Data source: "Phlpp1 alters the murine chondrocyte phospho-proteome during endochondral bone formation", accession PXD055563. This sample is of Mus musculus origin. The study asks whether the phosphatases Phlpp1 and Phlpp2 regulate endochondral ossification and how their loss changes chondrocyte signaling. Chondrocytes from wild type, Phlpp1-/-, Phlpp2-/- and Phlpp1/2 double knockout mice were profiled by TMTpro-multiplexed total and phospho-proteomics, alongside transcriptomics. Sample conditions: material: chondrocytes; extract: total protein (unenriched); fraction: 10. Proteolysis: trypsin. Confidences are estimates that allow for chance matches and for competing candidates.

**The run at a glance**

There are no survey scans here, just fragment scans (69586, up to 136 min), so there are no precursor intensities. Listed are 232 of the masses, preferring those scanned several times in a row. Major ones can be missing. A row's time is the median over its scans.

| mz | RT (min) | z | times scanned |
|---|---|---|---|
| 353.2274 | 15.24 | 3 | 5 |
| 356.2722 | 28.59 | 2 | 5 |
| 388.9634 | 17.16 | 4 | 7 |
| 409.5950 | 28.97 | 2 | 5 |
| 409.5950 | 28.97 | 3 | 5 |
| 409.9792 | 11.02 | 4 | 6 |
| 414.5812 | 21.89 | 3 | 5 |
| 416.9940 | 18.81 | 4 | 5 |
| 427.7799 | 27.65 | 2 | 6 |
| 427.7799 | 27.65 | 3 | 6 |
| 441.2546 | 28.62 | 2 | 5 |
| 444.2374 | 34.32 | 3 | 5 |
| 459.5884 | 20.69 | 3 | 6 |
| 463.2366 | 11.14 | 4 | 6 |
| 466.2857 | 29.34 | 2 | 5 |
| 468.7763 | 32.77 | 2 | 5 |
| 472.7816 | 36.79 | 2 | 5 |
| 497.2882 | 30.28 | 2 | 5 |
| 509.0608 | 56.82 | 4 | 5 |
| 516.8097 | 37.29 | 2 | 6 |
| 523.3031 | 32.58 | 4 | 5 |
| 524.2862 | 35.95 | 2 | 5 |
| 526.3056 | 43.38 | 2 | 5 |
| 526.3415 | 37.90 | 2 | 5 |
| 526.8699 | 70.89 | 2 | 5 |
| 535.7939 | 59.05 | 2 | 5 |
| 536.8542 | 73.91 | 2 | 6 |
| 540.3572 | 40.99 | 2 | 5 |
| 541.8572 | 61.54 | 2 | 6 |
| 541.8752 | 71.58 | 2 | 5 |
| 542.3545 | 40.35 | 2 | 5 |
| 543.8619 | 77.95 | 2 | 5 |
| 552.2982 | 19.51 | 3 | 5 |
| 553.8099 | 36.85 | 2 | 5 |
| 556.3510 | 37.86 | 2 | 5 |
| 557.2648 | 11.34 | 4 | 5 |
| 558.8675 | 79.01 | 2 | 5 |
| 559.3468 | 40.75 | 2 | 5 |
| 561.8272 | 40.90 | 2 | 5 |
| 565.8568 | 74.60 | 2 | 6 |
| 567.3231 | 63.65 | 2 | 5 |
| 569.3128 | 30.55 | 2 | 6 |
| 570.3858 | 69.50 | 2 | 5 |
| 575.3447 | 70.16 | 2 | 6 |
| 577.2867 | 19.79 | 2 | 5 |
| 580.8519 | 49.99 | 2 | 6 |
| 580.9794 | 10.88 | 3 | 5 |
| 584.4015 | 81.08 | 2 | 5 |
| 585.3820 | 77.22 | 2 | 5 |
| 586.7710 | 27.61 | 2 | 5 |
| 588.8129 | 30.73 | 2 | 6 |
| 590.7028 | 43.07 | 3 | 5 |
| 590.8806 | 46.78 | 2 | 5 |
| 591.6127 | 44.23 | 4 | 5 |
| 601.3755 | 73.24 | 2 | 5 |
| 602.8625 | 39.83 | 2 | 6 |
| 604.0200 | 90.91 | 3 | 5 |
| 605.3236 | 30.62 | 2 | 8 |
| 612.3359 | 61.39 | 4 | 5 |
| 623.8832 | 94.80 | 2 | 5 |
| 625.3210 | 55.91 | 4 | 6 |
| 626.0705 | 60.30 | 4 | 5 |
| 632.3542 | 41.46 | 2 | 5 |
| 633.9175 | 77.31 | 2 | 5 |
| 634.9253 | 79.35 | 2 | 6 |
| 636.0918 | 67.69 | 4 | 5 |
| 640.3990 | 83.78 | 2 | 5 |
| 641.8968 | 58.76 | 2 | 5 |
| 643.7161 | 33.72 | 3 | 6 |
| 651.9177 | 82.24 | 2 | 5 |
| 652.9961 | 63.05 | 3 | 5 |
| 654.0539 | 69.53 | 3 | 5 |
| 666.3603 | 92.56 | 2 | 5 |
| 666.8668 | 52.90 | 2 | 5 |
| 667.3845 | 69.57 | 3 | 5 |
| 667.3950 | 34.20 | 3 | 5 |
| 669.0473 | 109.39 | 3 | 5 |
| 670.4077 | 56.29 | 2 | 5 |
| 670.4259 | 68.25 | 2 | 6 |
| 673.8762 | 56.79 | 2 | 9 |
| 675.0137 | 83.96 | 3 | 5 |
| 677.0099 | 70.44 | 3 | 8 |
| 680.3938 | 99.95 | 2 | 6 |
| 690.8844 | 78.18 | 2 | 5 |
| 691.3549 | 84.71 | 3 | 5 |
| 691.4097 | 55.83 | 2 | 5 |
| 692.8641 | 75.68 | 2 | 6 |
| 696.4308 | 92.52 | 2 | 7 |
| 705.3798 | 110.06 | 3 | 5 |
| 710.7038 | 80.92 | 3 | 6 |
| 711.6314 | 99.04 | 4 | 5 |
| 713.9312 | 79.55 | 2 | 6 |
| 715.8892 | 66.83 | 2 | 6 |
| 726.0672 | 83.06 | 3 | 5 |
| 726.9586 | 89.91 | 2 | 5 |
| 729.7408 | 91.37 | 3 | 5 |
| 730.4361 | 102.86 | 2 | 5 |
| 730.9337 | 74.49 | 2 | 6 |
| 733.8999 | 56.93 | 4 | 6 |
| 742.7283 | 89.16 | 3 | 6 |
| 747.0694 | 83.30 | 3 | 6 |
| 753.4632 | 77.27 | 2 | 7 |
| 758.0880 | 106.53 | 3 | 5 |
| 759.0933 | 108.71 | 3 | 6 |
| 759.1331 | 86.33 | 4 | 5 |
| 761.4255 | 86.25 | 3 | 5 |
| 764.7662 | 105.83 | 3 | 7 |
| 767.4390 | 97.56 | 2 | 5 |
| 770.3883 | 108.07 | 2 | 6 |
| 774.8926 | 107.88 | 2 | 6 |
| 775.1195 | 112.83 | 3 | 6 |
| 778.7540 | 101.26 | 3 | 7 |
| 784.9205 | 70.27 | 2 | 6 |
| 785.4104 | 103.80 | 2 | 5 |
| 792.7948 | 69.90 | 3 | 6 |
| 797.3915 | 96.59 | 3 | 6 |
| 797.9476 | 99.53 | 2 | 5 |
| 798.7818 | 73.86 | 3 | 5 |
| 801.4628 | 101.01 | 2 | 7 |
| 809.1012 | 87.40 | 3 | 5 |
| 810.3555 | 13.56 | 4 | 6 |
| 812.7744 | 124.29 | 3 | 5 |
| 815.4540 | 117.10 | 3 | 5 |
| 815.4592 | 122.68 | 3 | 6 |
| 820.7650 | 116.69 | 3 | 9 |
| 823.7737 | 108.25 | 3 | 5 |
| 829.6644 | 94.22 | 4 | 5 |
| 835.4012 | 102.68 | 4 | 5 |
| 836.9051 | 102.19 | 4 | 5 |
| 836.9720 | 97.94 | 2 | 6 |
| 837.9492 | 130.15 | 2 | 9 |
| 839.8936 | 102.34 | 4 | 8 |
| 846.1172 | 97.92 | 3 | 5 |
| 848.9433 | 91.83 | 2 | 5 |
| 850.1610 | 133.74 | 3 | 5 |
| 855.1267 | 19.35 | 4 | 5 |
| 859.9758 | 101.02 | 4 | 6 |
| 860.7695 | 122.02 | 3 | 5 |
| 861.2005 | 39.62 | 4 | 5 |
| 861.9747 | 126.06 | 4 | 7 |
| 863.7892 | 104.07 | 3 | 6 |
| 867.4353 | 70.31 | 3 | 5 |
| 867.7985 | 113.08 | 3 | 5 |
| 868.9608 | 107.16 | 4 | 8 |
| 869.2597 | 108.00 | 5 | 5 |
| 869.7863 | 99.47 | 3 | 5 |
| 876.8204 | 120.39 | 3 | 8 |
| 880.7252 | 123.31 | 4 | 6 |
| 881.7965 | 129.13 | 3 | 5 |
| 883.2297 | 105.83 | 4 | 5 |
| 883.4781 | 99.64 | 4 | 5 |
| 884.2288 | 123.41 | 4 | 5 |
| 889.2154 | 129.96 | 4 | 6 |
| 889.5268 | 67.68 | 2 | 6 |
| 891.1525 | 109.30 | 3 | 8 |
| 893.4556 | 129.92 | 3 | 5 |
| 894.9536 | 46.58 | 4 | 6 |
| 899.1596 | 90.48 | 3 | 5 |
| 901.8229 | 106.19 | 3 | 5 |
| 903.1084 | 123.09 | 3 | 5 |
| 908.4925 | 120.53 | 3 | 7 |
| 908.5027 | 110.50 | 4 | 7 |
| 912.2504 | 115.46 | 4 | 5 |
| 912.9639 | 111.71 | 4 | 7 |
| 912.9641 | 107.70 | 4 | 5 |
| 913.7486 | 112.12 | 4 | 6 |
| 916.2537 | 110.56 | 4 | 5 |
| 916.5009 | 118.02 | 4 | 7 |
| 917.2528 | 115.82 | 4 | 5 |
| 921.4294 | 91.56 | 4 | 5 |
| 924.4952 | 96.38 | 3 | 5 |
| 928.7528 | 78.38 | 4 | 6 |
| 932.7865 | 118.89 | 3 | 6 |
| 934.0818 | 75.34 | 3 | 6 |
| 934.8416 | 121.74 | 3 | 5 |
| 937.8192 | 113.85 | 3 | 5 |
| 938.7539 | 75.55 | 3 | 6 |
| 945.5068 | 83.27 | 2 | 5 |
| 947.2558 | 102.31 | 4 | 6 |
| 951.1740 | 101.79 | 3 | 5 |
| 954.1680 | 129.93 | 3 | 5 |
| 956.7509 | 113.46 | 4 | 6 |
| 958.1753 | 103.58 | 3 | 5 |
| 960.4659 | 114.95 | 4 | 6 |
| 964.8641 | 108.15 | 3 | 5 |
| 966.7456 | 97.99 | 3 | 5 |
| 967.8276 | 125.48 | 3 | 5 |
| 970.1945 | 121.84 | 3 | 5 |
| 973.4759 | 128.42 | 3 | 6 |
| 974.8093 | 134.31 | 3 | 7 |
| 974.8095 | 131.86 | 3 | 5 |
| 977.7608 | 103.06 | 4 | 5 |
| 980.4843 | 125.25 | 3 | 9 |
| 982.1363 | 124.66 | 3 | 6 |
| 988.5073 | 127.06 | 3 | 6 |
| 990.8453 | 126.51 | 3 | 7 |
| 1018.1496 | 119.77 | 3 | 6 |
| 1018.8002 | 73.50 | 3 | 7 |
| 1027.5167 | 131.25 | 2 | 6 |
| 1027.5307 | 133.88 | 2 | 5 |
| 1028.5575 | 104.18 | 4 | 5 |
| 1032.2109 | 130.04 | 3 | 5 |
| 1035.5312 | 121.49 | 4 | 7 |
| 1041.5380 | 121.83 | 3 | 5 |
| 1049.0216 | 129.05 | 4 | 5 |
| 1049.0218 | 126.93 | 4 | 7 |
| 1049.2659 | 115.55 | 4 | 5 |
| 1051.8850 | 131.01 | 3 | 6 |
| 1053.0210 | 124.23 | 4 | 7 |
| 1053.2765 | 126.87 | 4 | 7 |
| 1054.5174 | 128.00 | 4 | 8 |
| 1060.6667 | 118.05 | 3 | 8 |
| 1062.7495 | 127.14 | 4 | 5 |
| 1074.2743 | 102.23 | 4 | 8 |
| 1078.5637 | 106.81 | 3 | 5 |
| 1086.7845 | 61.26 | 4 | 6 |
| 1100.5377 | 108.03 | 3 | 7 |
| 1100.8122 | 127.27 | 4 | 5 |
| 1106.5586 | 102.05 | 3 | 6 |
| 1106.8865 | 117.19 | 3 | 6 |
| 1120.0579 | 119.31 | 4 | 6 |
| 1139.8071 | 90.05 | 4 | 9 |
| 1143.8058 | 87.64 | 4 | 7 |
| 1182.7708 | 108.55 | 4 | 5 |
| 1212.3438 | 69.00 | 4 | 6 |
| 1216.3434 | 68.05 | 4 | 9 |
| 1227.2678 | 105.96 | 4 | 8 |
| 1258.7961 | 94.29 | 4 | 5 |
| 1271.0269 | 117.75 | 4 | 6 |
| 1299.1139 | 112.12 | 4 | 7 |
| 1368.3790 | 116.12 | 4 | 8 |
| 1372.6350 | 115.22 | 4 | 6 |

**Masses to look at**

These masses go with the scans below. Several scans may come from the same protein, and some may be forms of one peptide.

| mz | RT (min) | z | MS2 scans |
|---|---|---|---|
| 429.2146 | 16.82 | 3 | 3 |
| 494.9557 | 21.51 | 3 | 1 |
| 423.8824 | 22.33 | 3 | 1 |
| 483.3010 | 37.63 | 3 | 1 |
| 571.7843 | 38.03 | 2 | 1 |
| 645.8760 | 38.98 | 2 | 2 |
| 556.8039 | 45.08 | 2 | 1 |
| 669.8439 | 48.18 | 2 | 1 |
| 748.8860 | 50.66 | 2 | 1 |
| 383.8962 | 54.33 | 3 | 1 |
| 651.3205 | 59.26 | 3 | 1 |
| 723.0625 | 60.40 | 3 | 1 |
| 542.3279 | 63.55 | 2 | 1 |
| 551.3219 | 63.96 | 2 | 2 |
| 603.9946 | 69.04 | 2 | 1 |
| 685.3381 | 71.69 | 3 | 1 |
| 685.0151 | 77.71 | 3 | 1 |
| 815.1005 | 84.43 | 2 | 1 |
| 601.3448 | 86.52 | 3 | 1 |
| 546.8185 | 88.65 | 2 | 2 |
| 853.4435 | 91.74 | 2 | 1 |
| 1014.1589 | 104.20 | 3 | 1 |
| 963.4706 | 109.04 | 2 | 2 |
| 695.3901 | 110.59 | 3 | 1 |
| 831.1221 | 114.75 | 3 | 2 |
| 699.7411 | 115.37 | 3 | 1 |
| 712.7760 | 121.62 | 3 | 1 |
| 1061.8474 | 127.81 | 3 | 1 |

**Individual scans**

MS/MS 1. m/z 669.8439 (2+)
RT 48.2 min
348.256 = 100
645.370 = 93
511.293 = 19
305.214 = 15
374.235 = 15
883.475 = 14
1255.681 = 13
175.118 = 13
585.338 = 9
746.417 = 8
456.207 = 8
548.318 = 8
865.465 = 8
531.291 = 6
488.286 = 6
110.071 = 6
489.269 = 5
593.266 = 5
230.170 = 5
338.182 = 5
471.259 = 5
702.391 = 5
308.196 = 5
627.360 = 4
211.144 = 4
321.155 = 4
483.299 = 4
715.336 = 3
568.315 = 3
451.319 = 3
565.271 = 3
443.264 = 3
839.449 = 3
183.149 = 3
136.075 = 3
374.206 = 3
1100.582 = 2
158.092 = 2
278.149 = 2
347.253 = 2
Ions assigned: 175.118 [y1], 338.182 [y2], 548.318 [y4], 645.370 [y5], 746.417 [y6], 883.475 [y7], 456.207 [b1], 593.266 [b2], 158.092 [y1-NH3], 321.155 [y2-NH3], 531.291 [y4-NH3], 865.465 [y7-H2O], 565.271 [a2], 183.149 [internal-PL-CO], 211.144 [internal-PL], 308.196 [internal-PPL], 374.206 [internal-PLY], 471.259 [internal-PPLY], 110.071 [imm. H], 136.075 [imm. Y], 305.214 [whole tag]
Peptide call: (+304.21)-C(+47.98)HTPPLYR (90%)
From: Large ribosomal subunit protein eL20 (Rpl18a, P62717)

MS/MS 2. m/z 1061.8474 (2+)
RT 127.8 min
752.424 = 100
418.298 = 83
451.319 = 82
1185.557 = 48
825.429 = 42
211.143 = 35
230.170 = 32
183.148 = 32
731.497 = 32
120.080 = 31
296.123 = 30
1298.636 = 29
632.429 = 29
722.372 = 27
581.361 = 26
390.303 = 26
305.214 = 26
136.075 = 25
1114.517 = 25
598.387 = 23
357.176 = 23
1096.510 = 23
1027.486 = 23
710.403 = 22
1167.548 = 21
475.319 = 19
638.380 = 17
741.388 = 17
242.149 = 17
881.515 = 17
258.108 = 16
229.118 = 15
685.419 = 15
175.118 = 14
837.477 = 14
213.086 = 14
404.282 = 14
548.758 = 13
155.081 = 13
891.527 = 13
Ions assigned: nothing assigned
Peptide call: not identified

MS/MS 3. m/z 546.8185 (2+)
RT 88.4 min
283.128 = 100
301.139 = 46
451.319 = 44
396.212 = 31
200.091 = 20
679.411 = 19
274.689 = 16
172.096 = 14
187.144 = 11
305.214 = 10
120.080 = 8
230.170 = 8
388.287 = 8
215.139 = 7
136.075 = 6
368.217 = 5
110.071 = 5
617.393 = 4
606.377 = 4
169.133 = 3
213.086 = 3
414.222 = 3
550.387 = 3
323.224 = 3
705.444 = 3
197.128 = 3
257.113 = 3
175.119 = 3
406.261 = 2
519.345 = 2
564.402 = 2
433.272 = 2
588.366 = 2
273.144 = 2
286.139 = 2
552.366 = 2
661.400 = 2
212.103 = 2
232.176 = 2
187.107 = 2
Ions assigned: nothing assigned
Peptide call: unknown

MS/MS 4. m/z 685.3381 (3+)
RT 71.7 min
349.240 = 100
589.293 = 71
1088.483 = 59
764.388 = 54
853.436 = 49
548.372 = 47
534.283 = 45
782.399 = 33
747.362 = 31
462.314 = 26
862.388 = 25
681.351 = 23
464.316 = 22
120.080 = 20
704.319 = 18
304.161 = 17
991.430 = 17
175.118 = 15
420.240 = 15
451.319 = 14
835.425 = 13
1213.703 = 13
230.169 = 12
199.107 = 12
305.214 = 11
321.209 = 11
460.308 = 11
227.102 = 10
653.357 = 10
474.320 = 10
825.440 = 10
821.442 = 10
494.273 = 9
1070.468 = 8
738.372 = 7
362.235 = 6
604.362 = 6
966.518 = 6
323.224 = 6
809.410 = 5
Ions assigned: 175.118 [y1], 304.161 [y2], 589.293 [y5], 704.319 [y6], 862.388 [y8], 991.430 [y9], 1088.483 [y10], 420.240 [b1], 534.283 [b2], 681.351 [b3], 782.399 [b4], 853.436 [b5], 966.518 [b6], 1070.468 [y10-H2O], 764.388 [b4-H2O], 835.425 [b5-H2O], 653.357 [a3], 825.440 [a5], 199.107 [internal-PE-CO], 227.102 [internal-PE], 120.080 [imm. F], 305.214 [whole tag]
Peptide call: (+304.21)-DNFTAIPEGTN(+0.98)GVEER (99%)
From: Dihydropyrimidinase-like 3 (Dpysl3, E9PWE8)

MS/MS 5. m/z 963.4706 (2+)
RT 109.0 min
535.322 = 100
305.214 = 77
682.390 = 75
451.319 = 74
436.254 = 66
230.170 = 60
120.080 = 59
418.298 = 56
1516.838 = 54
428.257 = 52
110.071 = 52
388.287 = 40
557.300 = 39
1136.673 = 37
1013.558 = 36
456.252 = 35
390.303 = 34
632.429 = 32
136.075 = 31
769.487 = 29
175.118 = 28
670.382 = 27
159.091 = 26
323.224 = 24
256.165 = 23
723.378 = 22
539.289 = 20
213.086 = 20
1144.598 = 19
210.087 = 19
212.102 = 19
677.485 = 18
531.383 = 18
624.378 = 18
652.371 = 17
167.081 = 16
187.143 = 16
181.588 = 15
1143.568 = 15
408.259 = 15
Ions assigned: nothing assigned
Peptide call: none found

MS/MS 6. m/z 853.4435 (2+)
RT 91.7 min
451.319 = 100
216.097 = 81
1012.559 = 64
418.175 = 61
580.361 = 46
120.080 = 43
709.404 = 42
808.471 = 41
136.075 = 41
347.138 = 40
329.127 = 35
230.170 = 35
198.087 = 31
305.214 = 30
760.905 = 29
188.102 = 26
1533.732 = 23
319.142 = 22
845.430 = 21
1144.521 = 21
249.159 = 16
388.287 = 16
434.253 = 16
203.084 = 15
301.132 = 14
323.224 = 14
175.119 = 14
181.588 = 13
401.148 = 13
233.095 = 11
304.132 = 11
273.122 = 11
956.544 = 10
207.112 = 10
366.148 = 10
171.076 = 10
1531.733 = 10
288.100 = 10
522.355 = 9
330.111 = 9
Ions assigned: 451.319 [y1], 580.361 [y2], 709.404 [y3], 808.471 [y4], 1012.559 [y6], 216.097 [b2], 347.138 [b3], 418.175 [b4], 198.087 [b2-H2O], 329.127 [b3-H2O], 330.111 [b3-NH3], 401.148 [b4-NH3], 188.102 [a2], 319.142 [a3], 203.084 [internal-MA], 233.095 [internal-TM], 304.132 [internal-TMA], 366.148 [internal-MAY], 120.080 [imm. F], 136.075 [imm. Y], 305.214 [whole tag]
Peptide call: NTMAYIGFVEEK(+304.21) (99%)
From: PDZ and LIM domain protein 5 (Pdlim5, Q8CI51)

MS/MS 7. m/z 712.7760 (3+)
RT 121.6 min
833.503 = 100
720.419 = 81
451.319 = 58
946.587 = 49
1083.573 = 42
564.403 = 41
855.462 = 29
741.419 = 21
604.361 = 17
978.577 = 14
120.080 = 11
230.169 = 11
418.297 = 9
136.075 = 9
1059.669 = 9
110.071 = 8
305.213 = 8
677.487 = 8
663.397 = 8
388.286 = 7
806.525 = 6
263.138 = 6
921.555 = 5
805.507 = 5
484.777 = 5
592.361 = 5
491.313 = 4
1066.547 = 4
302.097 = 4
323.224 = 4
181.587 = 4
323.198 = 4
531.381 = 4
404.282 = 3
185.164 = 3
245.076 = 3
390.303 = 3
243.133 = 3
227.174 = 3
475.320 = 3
Ions assigned: 451.319 [y1], 564.403 [y2], 677.487 [y3], 806.525 [y4], 921.555 [y5], 978.577 [y6], 491.313 [b2], 592.361 [b3], 663.397 [b4], 720.419 [b5], 833.503 [b6], 946.587 [b7], 1059.669 [b8], 805.507 [a6], 227.174 [internal-II], 243.133 [internal-EI], 245.076 [internal-DE], 302.097 [internal-GDE], 305.213 [whole tag]
Peptide call: (+304.21)-SVTAGIIIVGDEILK(+304.21) (99%)
From: FAD synthase (Flad1, Q8R123)

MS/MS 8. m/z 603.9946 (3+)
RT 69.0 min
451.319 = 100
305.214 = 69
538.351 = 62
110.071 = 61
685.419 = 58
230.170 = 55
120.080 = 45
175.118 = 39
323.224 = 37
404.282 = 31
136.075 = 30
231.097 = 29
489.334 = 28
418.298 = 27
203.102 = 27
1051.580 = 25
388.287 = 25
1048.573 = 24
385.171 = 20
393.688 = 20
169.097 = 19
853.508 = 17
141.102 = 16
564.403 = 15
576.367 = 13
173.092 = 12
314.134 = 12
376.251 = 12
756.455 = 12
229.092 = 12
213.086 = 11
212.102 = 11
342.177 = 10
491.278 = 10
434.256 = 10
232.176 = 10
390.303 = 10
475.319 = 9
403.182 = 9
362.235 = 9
Ions assigned: 451.319 [y1], 538.351 [y2], 685.419 [y3], 756.455 [y4], 853.508 [y5], 231.097 [b2], 403.182 [b4], 213.086 [b2-H2O], 314.134 [b3-H2O], 385.171 [b4-H2O], 203.102 [a2], 342.177 [internal-NNL], 120.080 [imm. F], 305.214 [whole tag]
Peptide call: TETAVNNLNPAFSK(+304.21) (99%)
From: Copine-2 (Cpne2, P59108)

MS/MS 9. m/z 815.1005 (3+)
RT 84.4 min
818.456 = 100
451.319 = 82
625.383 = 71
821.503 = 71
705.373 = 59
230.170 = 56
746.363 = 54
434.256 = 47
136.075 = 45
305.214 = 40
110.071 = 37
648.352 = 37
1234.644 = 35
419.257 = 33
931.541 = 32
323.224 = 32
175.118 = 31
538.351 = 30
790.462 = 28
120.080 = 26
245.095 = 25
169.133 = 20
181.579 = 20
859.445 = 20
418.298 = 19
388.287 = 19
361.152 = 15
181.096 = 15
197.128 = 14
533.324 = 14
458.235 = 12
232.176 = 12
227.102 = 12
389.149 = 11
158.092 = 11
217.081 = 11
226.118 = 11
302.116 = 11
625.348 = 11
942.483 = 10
Ions assigned: 451.319 [y1], 538.351 [y2], 625.383 [y3], 821.503 [y5], 434.256 [b1], 533.324 [b2], 648.352 [b3], 705.373 [b4], 818.456 [b5], 931.541 [b6], 1234.644 [b9], 790.462 [a5], 169.133 [internal-PV-CO], 197.128 [internal-PV], 245.095 [internal-PM(+15.99)], 302.116 [internal-PM(+15.99)G], 389.149 [internal-PM(+15.99)GS], 305.214 [whole tag]
Peptide call: (+304.21)-EVDGLLTSDPM(+15.99)GSPVSSK(+304.21) (99%)
From: Ataxin-2-like protein (Atxn2l, Q7TQH0)

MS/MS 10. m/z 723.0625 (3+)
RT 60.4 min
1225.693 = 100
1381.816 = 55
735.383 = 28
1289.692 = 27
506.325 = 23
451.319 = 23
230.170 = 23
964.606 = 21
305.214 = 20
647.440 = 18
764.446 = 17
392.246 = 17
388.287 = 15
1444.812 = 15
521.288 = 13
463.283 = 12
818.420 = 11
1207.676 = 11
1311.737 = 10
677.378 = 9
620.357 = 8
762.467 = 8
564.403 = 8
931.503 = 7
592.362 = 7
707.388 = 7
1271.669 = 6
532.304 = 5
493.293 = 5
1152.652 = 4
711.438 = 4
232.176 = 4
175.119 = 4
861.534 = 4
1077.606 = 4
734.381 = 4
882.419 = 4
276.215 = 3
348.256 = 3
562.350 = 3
Ions assigned: 451.319 [y1], 764.446 [y4], 392.246 [b1], 463.283 [b2], 562.350 [y2-H2O], 305.214 [whole tag]
Peptide call: (+304.21)-SAC(+47.98)K(+304.21)EDIPSEK(+304.21) (35%)
From: Astrocytic phosphoprotein PEA-15 (Pea15, Q62048), if the peptide is right

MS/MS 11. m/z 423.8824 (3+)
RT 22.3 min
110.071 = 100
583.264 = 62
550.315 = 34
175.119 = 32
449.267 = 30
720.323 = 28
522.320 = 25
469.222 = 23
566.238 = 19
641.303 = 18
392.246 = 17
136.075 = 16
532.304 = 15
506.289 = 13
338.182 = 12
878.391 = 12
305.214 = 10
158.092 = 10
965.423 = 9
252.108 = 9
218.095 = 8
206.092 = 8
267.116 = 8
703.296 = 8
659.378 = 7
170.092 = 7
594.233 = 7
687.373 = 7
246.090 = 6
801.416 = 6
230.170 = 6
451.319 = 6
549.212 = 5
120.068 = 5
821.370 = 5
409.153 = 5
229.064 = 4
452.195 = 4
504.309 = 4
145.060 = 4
Ions assigned: 175.119 [y1], 338.182 [y2], 469.222 [y3], 583.264 [y4], 720.323 [y5], 821.370 [y6], 878.391 [y7], 392.246 [b1], 449.267 [b2], 550.315 [b3], 687.373 [b4], 801.416 [b5], 158.092 [y1-NH3], 452.195 [y3-NH3], 566.238 [y4-NH3], 703.296 [y5-NH3], 532.304 [b3-H2O], 522.320 [a3], 659.378 [a4], 218.095 [internal-NM-CO], 246.090 [internal-NM], 252.108 [internal-HN], 409.153 [internal-NMY], 110.071 [imm. H], 136.075 [imm. Y], 305.214 [whole tag]
Peptide call: (+304.21)-SGTHNMYR (99%)
From: Large ribosomal subunit protein eL20 (Rpl18a, P62717)

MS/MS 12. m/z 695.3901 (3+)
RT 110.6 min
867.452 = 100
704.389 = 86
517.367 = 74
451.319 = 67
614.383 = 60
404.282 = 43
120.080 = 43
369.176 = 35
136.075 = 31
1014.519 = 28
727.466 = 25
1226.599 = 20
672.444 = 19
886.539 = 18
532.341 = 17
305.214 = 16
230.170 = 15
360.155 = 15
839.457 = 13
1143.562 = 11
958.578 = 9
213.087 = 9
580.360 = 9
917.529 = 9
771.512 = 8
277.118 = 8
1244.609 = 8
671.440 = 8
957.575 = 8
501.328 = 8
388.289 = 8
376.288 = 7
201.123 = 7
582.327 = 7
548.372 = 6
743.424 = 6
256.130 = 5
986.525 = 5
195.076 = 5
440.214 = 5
Ions assigned: 451.319 [y1], 614.383 [y2], 727.466 [y3], 404.282 [b1], 532.341 [b2], 704.389 [b4], 867.452 [b5], 1014.519 [b6], 1143.562 [b7], 1244.609 [b8], 1226.599 [b8-H2O], 376.288 [a1], 839.457 [a5], 986.525 [a6], 277.118 [internal-FE], 120.080 [imm. F], 136.075 [imm. Y], 305.214 [whole tag]
Peptide call: (+304.21)-VQGDYFETLLYK(+304.21) (99%)
From: Protein FAM91A1 (Fam91a1, Q3UVG3)

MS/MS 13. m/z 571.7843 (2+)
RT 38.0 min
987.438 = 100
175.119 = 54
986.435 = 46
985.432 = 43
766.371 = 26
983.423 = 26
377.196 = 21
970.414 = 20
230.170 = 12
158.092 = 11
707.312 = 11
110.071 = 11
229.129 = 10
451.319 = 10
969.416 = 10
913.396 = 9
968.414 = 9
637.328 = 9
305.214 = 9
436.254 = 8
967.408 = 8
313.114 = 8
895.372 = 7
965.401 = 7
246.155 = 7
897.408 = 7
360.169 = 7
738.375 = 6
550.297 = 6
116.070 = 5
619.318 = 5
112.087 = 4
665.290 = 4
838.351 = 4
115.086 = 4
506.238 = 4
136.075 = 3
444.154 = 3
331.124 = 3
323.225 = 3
Ions assigned: 175.119 [y1], 246.155 [y2], 377.196 [y3], 506.238 [y4], 707.312 [y7], 436.254 [b1], 550.297 [b3], 637.328 [b4], 766.371 [b5], 897.408 [b6], 158.092 [y1-NH3], 229.129 [y2-NH3], 360.169 [y3-NH3], 619.318 [b4-H2O], 738.375 [a5], 331.124 [internal-GGSE], 112.087 [imm. R-NH3], 305.214 [whole tag]
Peptide call: (+304.21)-MGGSEMAR (99%)
From: Aminopeptidase B (Rnpep, Q8VCT3)

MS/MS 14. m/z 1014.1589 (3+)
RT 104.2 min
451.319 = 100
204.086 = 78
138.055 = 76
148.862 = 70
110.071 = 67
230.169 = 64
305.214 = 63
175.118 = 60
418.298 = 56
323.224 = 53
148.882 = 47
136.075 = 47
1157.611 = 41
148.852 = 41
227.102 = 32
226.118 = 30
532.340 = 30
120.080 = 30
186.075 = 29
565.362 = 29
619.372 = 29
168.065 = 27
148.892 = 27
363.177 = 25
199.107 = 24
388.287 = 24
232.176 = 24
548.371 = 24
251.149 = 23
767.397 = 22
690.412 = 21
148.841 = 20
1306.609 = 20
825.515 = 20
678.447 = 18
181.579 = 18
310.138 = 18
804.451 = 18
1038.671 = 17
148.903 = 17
Ions assigned: 175.118 [y1], 418.298 [b1], 532.340 [b2], 619.372 [b3], 690.412 [b4], 804.451 [b5], 1306.609 [b9], 1157.611 [y10-CH4SO], 305.214 [whole tag]
Peptide call: (+304.21)-LNSANEEEDPETSVSM(+15.99)TLQDEILR (90%)
From: WD repeat-containing protein 3 (Wdr3, Q8BHB4)

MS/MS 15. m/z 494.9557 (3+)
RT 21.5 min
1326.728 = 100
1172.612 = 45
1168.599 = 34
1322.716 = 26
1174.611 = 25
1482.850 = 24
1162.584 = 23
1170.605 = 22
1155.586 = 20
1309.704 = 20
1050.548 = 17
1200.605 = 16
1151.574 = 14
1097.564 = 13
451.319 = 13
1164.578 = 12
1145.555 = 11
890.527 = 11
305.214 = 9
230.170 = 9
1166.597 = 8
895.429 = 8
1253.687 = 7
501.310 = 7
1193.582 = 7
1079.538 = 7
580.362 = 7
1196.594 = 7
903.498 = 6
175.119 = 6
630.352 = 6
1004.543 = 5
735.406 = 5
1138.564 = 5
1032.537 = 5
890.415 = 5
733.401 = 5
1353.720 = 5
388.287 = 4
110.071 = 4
Ions assigned: 451.319 [y1], 580.362 [y2], 903.498 [b5], 1032.537 [b6], 501.310 [b2-NH3], 630.352 [b3-NH3], 1004.543 [a6], 1482.850 [prec], 305.214 [whole tag]
Peptide call: (+304.21)-GREQQEK(+304.21) (90%)
From: Paired amphipathic helix protein Sin3a (Sin3a, Q60520)

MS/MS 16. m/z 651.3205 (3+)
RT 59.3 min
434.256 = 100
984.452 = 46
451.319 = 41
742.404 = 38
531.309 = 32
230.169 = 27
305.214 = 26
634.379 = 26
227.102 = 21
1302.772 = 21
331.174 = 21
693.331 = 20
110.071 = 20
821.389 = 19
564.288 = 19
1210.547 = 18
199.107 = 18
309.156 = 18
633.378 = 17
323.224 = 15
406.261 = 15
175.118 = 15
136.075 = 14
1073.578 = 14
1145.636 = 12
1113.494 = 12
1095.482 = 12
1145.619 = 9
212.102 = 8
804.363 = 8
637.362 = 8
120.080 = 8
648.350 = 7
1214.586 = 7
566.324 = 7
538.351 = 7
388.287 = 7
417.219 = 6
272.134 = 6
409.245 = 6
Ions assigned: 175.118 [y1], 417.219 [y3], 564.288 [y4], 693.331 [y5], 821.389 [y6], 984.452 [y7], 1113.494 [y8], 1210.547 [y9], 434.256 [b1], 531.309 [b2], 742.404 [b4], 272.134 [y2-NH3], 804.363 [y6-NH3], 1095.482 [y8-H2O], 406.261 [a1], 199.107 [internal-PE-CO], 212.102 [internal-PN], 227.102 [internal-PE], 309.156 [internal-PPN], 120.080 [imm. F], 136.075 [imm. Y], 305.214 [whole tag]
Peptide call: (+304.21)-EPPNPEYQEFQNR (99%)
From: Atrial natriuretic peptide receptor 2 (Npr2, Q6VVW5)

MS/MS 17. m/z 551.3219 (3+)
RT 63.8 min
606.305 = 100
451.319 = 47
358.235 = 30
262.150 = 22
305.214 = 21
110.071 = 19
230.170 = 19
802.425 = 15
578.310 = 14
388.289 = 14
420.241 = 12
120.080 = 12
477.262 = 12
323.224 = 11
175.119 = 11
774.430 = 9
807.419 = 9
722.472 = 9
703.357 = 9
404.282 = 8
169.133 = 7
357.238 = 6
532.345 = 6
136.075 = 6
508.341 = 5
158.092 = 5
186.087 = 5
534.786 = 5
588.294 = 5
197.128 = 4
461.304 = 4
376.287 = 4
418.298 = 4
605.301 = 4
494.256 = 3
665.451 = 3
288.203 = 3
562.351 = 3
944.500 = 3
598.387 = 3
Ions assigned: 451.319 [y1], 665.451 [y3], 722.472 [y4], 420.241 [b1], 477.262 [b2], 606.305 [b3], 703.357 [b4], 802.425 [b5], 588.294 [b3-H2O], 578.310 [a3], 774.430 [a5], 158.092 [internal-QG-CO], 169.133 [internal-PV-CO], 186.087 [internal-QG], 197.128 [internal-PV], 305.214 [whole tag]
Peptide call: (+304.21)-DGEPVQGLTK(+304.21) (99%)
From: Alpha-mannosidase 2C1 (Man2c1, Q91W89)

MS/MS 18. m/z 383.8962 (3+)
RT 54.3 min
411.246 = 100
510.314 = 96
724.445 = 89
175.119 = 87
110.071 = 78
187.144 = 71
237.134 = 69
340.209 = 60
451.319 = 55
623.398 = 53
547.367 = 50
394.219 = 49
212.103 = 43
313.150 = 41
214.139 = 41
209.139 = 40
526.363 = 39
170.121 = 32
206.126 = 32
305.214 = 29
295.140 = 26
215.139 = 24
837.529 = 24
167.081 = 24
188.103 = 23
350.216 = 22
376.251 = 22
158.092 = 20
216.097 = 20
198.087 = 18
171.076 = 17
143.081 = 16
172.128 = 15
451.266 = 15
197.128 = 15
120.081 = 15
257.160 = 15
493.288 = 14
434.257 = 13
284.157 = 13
Ions assigned: nothing assigned
Peptide call: unassigned

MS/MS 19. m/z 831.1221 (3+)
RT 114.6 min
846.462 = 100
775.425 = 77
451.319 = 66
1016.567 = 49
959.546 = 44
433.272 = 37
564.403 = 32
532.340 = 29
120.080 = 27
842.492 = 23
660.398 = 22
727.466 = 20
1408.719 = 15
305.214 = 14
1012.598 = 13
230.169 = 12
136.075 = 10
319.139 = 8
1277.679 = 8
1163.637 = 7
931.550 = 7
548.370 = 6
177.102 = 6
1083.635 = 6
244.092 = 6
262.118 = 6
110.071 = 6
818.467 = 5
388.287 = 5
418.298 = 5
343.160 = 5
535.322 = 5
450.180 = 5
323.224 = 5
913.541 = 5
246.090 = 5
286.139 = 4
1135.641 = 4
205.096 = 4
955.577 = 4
Ions assigned: 451.319 [y1], 564.403 [y2], 727.466 [y3], 842.492 [y4], 955.577 [y5], 1012.598 [y6], 1083.635 [y7], 433.272 [b1], 532.340 [b2], 660.398 [b3], 775.425 [b4], 846.462 [b5], 959.546 [b6], 1016.567 [b7], 1163.637 [b8], 1277.679 [b9], 1408.719 [b10], 818.467 [a5], 931.550 [a6], 1135.641 [a8], 177.102 [internal-GF-CO], 205.096 [internal-GF], 244.092 [internal-QD], 246.090 [internal-NM], 262.118 [internal-FN], 286.139 [internal-GLD], 319.139 [internal-GFN], 343.160 [internal-VQD], 450.180 [internal-GFNM], 120.080 [imm. F], 136.075 [imm. Y], 305.214 [whole tag]
Peptide call: (+304.21)-QVQDAIGFNMAGLDYLK(+304.21) (99%)
From: WD repeat-containing protein 3 (Wdr3, Q8BHB4)

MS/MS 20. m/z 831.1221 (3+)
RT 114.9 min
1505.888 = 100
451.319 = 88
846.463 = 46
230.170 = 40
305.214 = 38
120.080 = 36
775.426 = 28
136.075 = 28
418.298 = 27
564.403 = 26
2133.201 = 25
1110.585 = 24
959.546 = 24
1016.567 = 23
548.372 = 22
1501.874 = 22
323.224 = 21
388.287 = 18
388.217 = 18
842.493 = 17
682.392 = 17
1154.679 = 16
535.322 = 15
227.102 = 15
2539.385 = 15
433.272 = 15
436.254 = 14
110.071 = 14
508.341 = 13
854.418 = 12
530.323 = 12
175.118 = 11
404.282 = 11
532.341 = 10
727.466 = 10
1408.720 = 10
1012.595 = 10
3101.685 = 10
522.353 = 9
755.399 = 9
Same precursor as scan 19 and at about the same time. Recurring here: that scan's b6, b7, b10, y1, y2, y3, y4 and y6.
Ions assigned: 451.319 [y1], 564.403 [y2], 727.466 [y3], 842.493 [y4], 1012.595 [y6], 433.272 [b1], 532.341 [b2], 775.426 [b4], 846.463 [b5], 959.546 [b6], 1016.567 [b7], 1408.720 [b10], 120.080 [imm. F], 136.075 [imm. Y], 305.214 [whole tag]
Peptide call: (+304.21)-QVQDAIGFNMAGLDYLK(+304.21) (99%)
From: WD repeat-containing protein 3 (Wdr3, Q8BHB4)

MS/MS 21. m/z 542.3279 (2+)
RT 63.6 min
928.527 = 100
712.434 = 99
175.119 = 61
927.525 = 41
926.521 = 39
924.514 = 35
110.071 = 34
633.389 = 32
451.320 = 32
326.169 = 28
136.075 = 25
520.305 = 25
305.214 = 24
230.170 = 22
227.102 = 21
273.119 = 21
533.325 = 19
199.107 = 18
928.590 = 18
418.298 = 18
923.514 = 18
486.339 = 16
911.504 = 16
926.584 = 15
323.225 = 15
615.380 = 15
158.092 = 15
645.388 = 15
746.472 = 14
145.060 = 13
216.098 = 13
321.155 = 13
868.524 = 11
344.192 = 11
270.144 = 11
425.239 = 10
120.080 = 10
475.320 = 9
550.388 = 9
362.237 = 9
Ions assigned: 175.119 [y1], 362.237 [b1], 520.305 [b3], 633.389 [b4], 746.472 [b5], 158.092 [y1-NH3], 321.155 [y2-NH3], 615.380 [b4-H2O], 533.325 [prec-H2O²⁺], 136.075 [imm. Y], 305.214 [whole tag]
Peptide call: (+304.21)-GASLIYR (85%); else (+304.21)-GASLLYR (10%)
The I/L forms fit the peaks equally well.
From: Receptor expression-enhancing protein 3 (Reep3, Q99KK1) (or a close relative)

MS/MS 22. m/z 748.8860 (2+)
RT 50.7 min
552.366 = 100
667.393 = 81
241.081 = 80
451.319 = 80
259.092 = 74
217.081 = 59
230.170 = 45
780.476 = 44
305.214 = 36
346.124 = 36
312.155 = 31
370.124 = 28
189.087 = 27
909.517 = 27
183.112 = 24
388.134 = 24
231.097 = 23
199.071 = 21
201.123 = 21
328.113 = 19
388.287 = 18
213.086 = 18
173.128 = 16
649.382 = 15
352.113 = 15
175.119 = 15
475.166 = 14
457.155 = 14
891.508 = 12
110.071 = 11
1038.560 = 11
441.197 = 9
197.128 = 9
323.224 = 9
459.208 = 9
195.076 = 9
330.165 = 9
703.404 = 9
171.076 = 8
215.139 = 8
Ions assigned: 451.319 [y1], 552.366 [y2], 667.393 [y3], 780.476 [y4], 909.517 [y5], 1038.560 [y6], 201.123 [b2], 330.165 [b3], 459.208 [b4], 649.382 [y3-H2O], 891.508 [y5-H2O], 183.112 [b2-H2O], 312.155 [b3-H2O], 441.197 [b4-H2O], 173.128 [a2], 189.087 [internal-SE-CO], 199.071 [internal-SE-H2O], 217.081 [internal-SE], 231.097 [internal-EE-CO], 241.081 [internal-EE-H2O], 259.092 [internal-EE], 328.113 [internal-SEE-H2O], 346.124 [internal-SEE], 370.124 [internal-EEE-H2O], 388.134 [internal-EEE], 475.166 [internal-SEEE], 305.214 [whole tag]
Peptide call: ISEEEELDTK(+304.21) (99%)
From: Astrocytic phosphoprotein PEA-15 (Pea15, Q62048)

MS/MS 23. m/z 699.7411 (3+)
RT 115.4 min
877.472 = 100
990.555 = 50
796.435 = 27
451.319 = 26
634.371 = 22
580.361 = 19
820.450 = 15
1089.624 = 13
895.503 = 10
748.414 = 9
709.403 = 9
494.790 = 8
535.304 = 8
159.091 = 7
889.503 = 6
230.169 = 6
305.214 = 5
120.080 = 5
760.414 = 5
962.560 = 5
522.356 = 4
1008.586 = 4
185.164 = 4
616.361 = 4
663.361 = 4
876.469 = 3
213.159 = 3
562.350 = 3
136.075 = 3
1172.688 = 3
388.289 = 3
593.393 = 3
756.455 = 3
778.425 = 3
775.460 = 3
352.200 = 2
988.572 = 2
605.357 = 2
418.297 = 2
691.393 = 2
Ions assigned: 451.319 [y1], 580.361 [y2], 709.403 [y3], 796.435 [y4], 895.503 [y5], 1008.586 [y6], 535.304 [b2], 634.371 [b3], 820.450 [b4], 877.472 [b5], 990.555 [b6], 1089.624 [b7], 562.350 [y2-H2O], 691.393 [y3-H2O], 778.425 [y4-H2O], 616.361 [b3-H2O], 962.560 [a6], 185.164 [internal-LV-CO], 213.159 [internal-LV], 159.091 [imm. W], 305.214 [whole tag]
Peptide call: (+304.21)-TEVWGLVLVSEEK(+304.21) (99%)
From: WD repeat-containing protein 3 (Wdr3, Q8BHB4)
Probably mixed in: (+304.21)-NVSLGNVLAVAYAAK(+304.21) [z=3] - 522.356 [y2], 593.393 [y3], 605.357 [b3], 756.455 [y4], 775.460 [b5], 889.503 [b6], 988.572 [b7], 1172.688 [b9]

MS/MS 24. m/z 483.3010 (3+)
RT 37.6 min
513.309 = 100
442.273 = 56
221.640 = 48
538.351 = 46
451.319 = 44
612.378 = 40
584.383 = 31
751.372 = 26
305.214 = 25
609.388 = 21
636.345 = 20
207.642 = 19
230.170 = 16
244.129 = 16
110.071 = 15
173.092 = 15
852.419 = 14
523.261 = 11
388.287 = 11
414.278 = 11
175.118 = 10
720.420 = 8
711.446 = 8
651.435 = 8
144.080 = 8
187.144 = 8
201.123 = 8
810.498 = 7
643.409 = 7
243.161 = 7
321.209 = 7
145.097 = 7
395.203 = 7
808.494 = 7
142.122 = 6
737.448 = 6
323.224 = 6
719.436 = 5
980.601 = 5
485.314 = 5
Ions assigned: 451.319 [y1], 538.351 [y2], 609.388 [y3], 737.448 [y4], 442.273 [b1], 221.640 [b1²⁺], 513.309 [b2], 612.378 [b3], 711.446 [b4], 719.436 [y4-H2O], 720.420 [y4-NH3], 414.278 [a1], 485.314 [a2], 584.383 [a3], 110.071 [imm. H], 305.214 [whole tag]
Peptide call: (+304.21)-HAVVQASK(+304.21) (99%)
From: Copine-2 (Cpne2, P59108)

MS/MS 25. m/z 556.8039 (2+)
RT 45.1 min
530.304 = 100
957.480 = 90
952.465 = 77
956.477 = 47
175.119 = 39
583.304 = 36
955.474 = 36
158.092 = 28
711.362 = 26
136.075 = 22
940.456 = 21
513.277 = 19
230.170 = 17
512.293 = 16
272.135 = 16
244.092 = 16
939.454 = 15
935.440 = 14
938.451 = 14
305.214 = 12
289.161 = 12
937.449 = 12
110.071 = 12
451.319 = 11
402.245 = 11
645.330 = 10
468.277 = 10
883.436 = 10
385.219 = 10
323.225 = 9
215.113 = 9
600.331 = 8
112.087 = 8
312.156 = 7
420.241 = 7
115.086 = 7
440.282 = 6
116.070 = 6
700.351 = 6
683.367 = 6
Ions assigned: 175.119 [y1], 289.161 [y3], 402.245 [y4], 530.304 [y5], 645.330 [y6], 468.277 [b1], 583.304 [b2], 711.362 [b3], 158.092 [y1-NH3], 215.113 [y2-NH3], 272.135 [y3-NH3], 385.219 [y4-NH3], 513.277 [y5-NH3], 440.282 [a1], 683.367 [a3], 244.092 [internal-DQ], 112.087 [imm. R-NH3], 136.075 [imm. Y], 305.214 [whole tag]
Peptide call: (+304.21)-YDQLGGR (99%)
From: WD repeat-containing protein 3 (Wdr3, Q8BHB4)

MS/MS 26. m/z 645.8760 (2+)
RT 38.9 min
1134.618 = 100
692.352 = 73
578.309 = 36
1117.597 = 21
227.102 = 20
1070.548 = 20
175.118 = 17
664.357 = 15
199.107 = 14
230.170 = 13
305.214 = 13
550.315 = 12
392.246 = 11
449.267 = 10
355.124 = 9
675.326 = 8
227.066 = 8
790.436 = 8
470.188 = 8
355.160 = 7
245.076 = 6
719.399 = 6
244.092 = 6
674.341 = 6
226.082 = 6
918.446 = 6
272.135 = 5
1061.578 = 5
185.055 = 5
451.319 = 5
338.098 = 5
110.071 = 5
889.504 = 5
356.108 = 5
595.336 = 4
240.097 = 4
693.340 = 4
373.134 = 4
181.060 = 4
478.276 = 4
Ions assigned: 175.118 [y1], 719.399 [b4], 790.436 [b5], 889.504 [b6], 272.135 [y2-NH3], 305.214 [whole tag]
Peptide call: (+304.21)-TQGQAVLNR (80%)
From: Aminopeptidase B (Rnpep, Q8VCT3), if the peptide is right

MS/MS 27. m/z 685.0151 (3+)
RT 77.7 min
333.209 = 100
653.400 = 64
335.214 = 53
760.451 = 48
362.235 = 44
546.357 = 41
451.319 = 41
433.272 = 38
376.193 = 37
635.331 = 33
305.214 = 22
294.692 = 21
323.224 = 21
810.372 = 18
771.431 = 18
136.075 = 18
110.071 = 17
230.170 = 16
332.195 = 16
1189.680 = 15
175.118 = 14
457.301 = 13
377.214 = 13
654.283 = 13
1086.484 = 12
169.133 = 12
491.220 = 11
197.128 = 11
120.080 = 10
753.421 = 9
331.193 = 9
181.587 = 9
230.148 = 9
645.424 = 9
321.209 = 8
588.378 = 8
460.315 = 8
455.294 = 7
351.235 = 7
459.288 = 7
Ions assigned: 175.118 [y1], 376.193 [y3], 491.220 [y4], 654.283 [y5], 810.372 [y7], 1086.484 [y9], 362.235 [b1], 459.288 [b2], 771.431 [b5], 753.421 [b5-H2O], 120.080 [imm. F], 136.075 [imm. Y], 305.214 [whole tag]
Peptide call: (+304.21)-GPPQSPVFEGVYN(+0.98)NSR (99%)
From: Ataxin-2-like protein (Atxn2l, Q7TQH0)

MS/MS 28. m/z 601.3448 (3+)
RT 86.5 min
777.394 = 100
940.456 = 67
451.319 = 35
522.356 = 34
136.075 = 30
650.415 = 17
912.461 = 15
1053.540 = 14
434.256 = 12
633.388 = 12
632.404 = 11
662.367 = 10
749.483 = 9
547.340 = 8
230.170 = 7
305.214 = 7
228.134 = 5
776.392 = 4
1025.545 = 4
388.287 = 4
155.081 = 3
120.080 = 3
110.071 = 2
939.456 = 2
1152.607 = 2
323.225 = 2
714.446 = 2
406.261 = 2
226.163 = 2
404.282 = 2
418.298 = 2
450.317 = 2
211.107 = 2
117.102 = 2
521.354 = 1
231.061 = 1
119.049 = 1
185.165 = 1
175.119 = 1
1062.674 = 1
Ions assigned: 451.319 [y1], 226.163 [y1²⁺], 522.356 [y2], 650.415 [y3], 749.483 [y4], 434.256 [b1], 547.340 [b2], 662.367 [b3], 777.394 [b4], 940.456 [b5], 1053.540 [b6], 1152.607 [b7], 632.404 [y3-H2O], 633.388 [y3-NH3], 406.261 [a1], 912.461 [a5], 1025.545 [a6], 228.134 [internal-VQ], 231.061 [internal-DD], 136.075 [imm. Y], 305.214 [whole tag]
Peptide call: (+304.21)-EIDDYIVQAK(+304.21) (99%)
From: Receptor expression-enhancing protein 3 (Reep3, Q99KK1)

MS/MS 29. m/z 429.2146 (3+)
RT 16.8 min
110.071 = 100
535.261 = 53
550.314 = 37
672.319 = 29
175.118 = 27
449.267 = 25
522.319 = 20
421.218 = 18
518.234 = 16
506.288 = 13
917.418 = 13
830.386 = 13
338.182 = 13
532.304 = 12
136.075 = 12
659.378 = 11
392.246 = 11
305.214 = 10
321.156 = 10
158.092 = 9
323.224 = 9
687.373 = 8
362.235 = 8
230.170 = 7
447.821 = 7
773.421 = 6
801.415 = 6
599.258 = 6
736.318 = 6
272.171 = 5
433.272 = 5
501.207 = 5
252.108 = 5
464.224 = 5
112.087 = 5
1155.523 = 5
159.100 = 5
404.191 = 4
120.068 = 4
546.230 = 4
Relative to scan 11, the neutral mass is about 16.00 Da heavier. Recurring here: scan 11's b1, b2, b3, b4, b5, y1 and y2. Moved by the same mass: that scan's y4 to 599.258, y5 to 736.318.
Ions assigned: 175.118 [y1], 338.182 [y2], 599.258 [y4], 736.318 [y5], 392.246 [b1], 449.267 [b2], 550.314 [b3], 687.373 [b4], 801.415 [b5], 158.092 [y1-NH3], 321.156 [y2-NH3], 421.218 [y3-CH4SO], 535.261 [y4-CH4SO], 672.319 [y5-CH4SO], 830.386 [y7-CH4SO], 532.304 [b3-H2O], 522.319 [a3], 659.378 [a4], 773.421 [a5], 252.108 [internal-HN], 110.071 [imm. H], 112.087 [imm. R-NH3], 136.075 [imm. Y], 305.214 [whole tag]
Peptide call: (+304.21)-SGTHNM(+15.99)YR (99%)
From: Large ribosomal subunit protein eL20 (Rpl18a, P62717)

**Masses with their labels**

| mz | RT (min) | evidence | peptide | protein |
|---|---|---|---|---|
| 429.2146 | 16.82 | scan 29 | (+304.21)-SGTHNM(+15.99)YR | Rpl18a |
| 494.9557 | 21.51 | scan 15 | (+304.21)-GREQQEK(+304.21) | Sin3a |
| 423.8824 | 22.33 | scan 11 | (+304.21)-SGTHNMYR | Rpl18a |
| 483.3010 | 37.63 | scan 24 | (+304.21)-HAVVQASK(+304.21) | Cpne2 |
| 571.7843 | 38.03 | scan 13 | (+304.21)-MGGSEMAR | Rnpep |
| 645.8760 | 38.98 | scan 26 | (+304.21)-TQGQAVLNR (uncertain) | Rnpep, if the peptide is right |
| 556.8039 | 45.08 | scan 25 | (+304.21)-YDQLGGR | Wdr3 |
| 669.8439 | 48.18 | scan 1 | (+304.21)-C(+47.98)HTPPLYR | Rpl18a |
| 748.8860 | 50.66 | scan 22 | ISEEEELDTK(+304.21) | Pea15 |
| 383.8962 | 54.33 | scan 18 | unknown | - |
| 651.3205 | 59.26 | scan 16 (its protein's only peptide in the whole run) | (+304.21)-EPPNPEYQEFQNR | Npr2 (rests on one peptide) |
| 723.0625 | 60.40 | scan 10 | (+304.21)-SAC(+47.98)K(+304.21)EDIPSEK(+304.21) (only a guess) | Pea15, if the peptide is right |
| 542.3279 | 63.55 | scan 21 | (+304.21)-GASLIYR | Reep3 (or a close relative) |
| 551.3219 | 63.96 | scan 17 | (+304.21)-DGEPVQGLTK(+304.21) | Man2c1 |
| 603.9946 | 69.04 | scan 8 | TETAVNNLNPAFSK(+304.21) | Cpne2 |
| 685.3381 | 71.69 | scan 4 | (+304.21)-DNFTAIPEGTN(+0.98)GVEER | Dpysl3 |
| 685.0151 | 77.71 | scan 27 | (+304.21)-GPPQSPVFEGVYN(+0.98)NSR | Atxn2l |
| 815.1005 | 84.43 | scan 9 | (+304.21)-EVDGLLTSDPM(+15.99)GSPVSSK(+304.21) | Atxn2l |
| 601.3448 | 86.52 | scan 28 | (+304.21)-EIDDYIVQAK(+304.21) | Reep3 |
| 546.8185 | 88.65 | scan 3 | unknown | - |
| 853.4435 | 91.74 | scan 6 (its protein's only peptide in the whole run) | NTMAYIGFVEEK(+304.21) | Pdlim5 (rests on one peptide) |
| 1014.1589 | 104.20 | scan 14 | (+304.21)-LNSANEEEDPETSVSM(+15.99)TLQDEILR | Wdr3 |
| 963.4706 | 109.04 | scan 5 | unknown | - |
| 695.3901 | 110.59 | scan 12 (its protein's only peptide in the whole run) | (+304.21)-VQGDYFETLLYK(+304.21) | Fam91a1 (rests on one peptide) |
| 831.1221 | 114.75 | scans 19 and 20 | (+304.21)-QVQDAIGFNMAGLDYLK(+304.21) | Wdr3 |
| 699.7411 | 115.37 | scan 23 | (+304.21)-TEVWGLVLVSEEK(+304.21) | Wdr3 |
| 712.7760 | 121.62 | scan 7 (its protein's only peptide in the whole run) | (+304.21)-SVTAGIIIVGDEILK(+304.21) | Flad1 (rests on one peptide) |
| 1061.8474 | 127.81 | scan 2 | unknown | - |

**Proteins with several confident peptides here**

- Scans 1, 11 and 29: 2 peptides of Large ribosomal subunit protein eL20 (Rpl18a, P62717). These scans cover residues 22-29 and 88-95 of its 176 residues.
- Scans 8 and 24: 2 peptides of Copine-2 (Cpne2, P59108). These scans cover residues 64-77 and 455-462 of its 548 residues.
- Scans 9 and 27: 2 peptides of Ataxin-2-like protein (Atxn2l, Q7TQH0). These scans cover residues 105-120 and 585-602 of its 1049 residues.
- Scans 14, 19, 20, 23 and 25: 4 peptides of WD repeat-containing protein 3 (Wdr3, Q8BHB4). These scans cover residues 115-121, 192-204, 331-354 and 889-905 of its 942 residues.
- Scans 21 and 28: 2 peptides of Receptor expression-enhancing protein 3 (Reep3, Q99KK1). These scans cover residues 83-89 and 102-111 of its 254 residues. 1 of the peptides could also come from a close relative.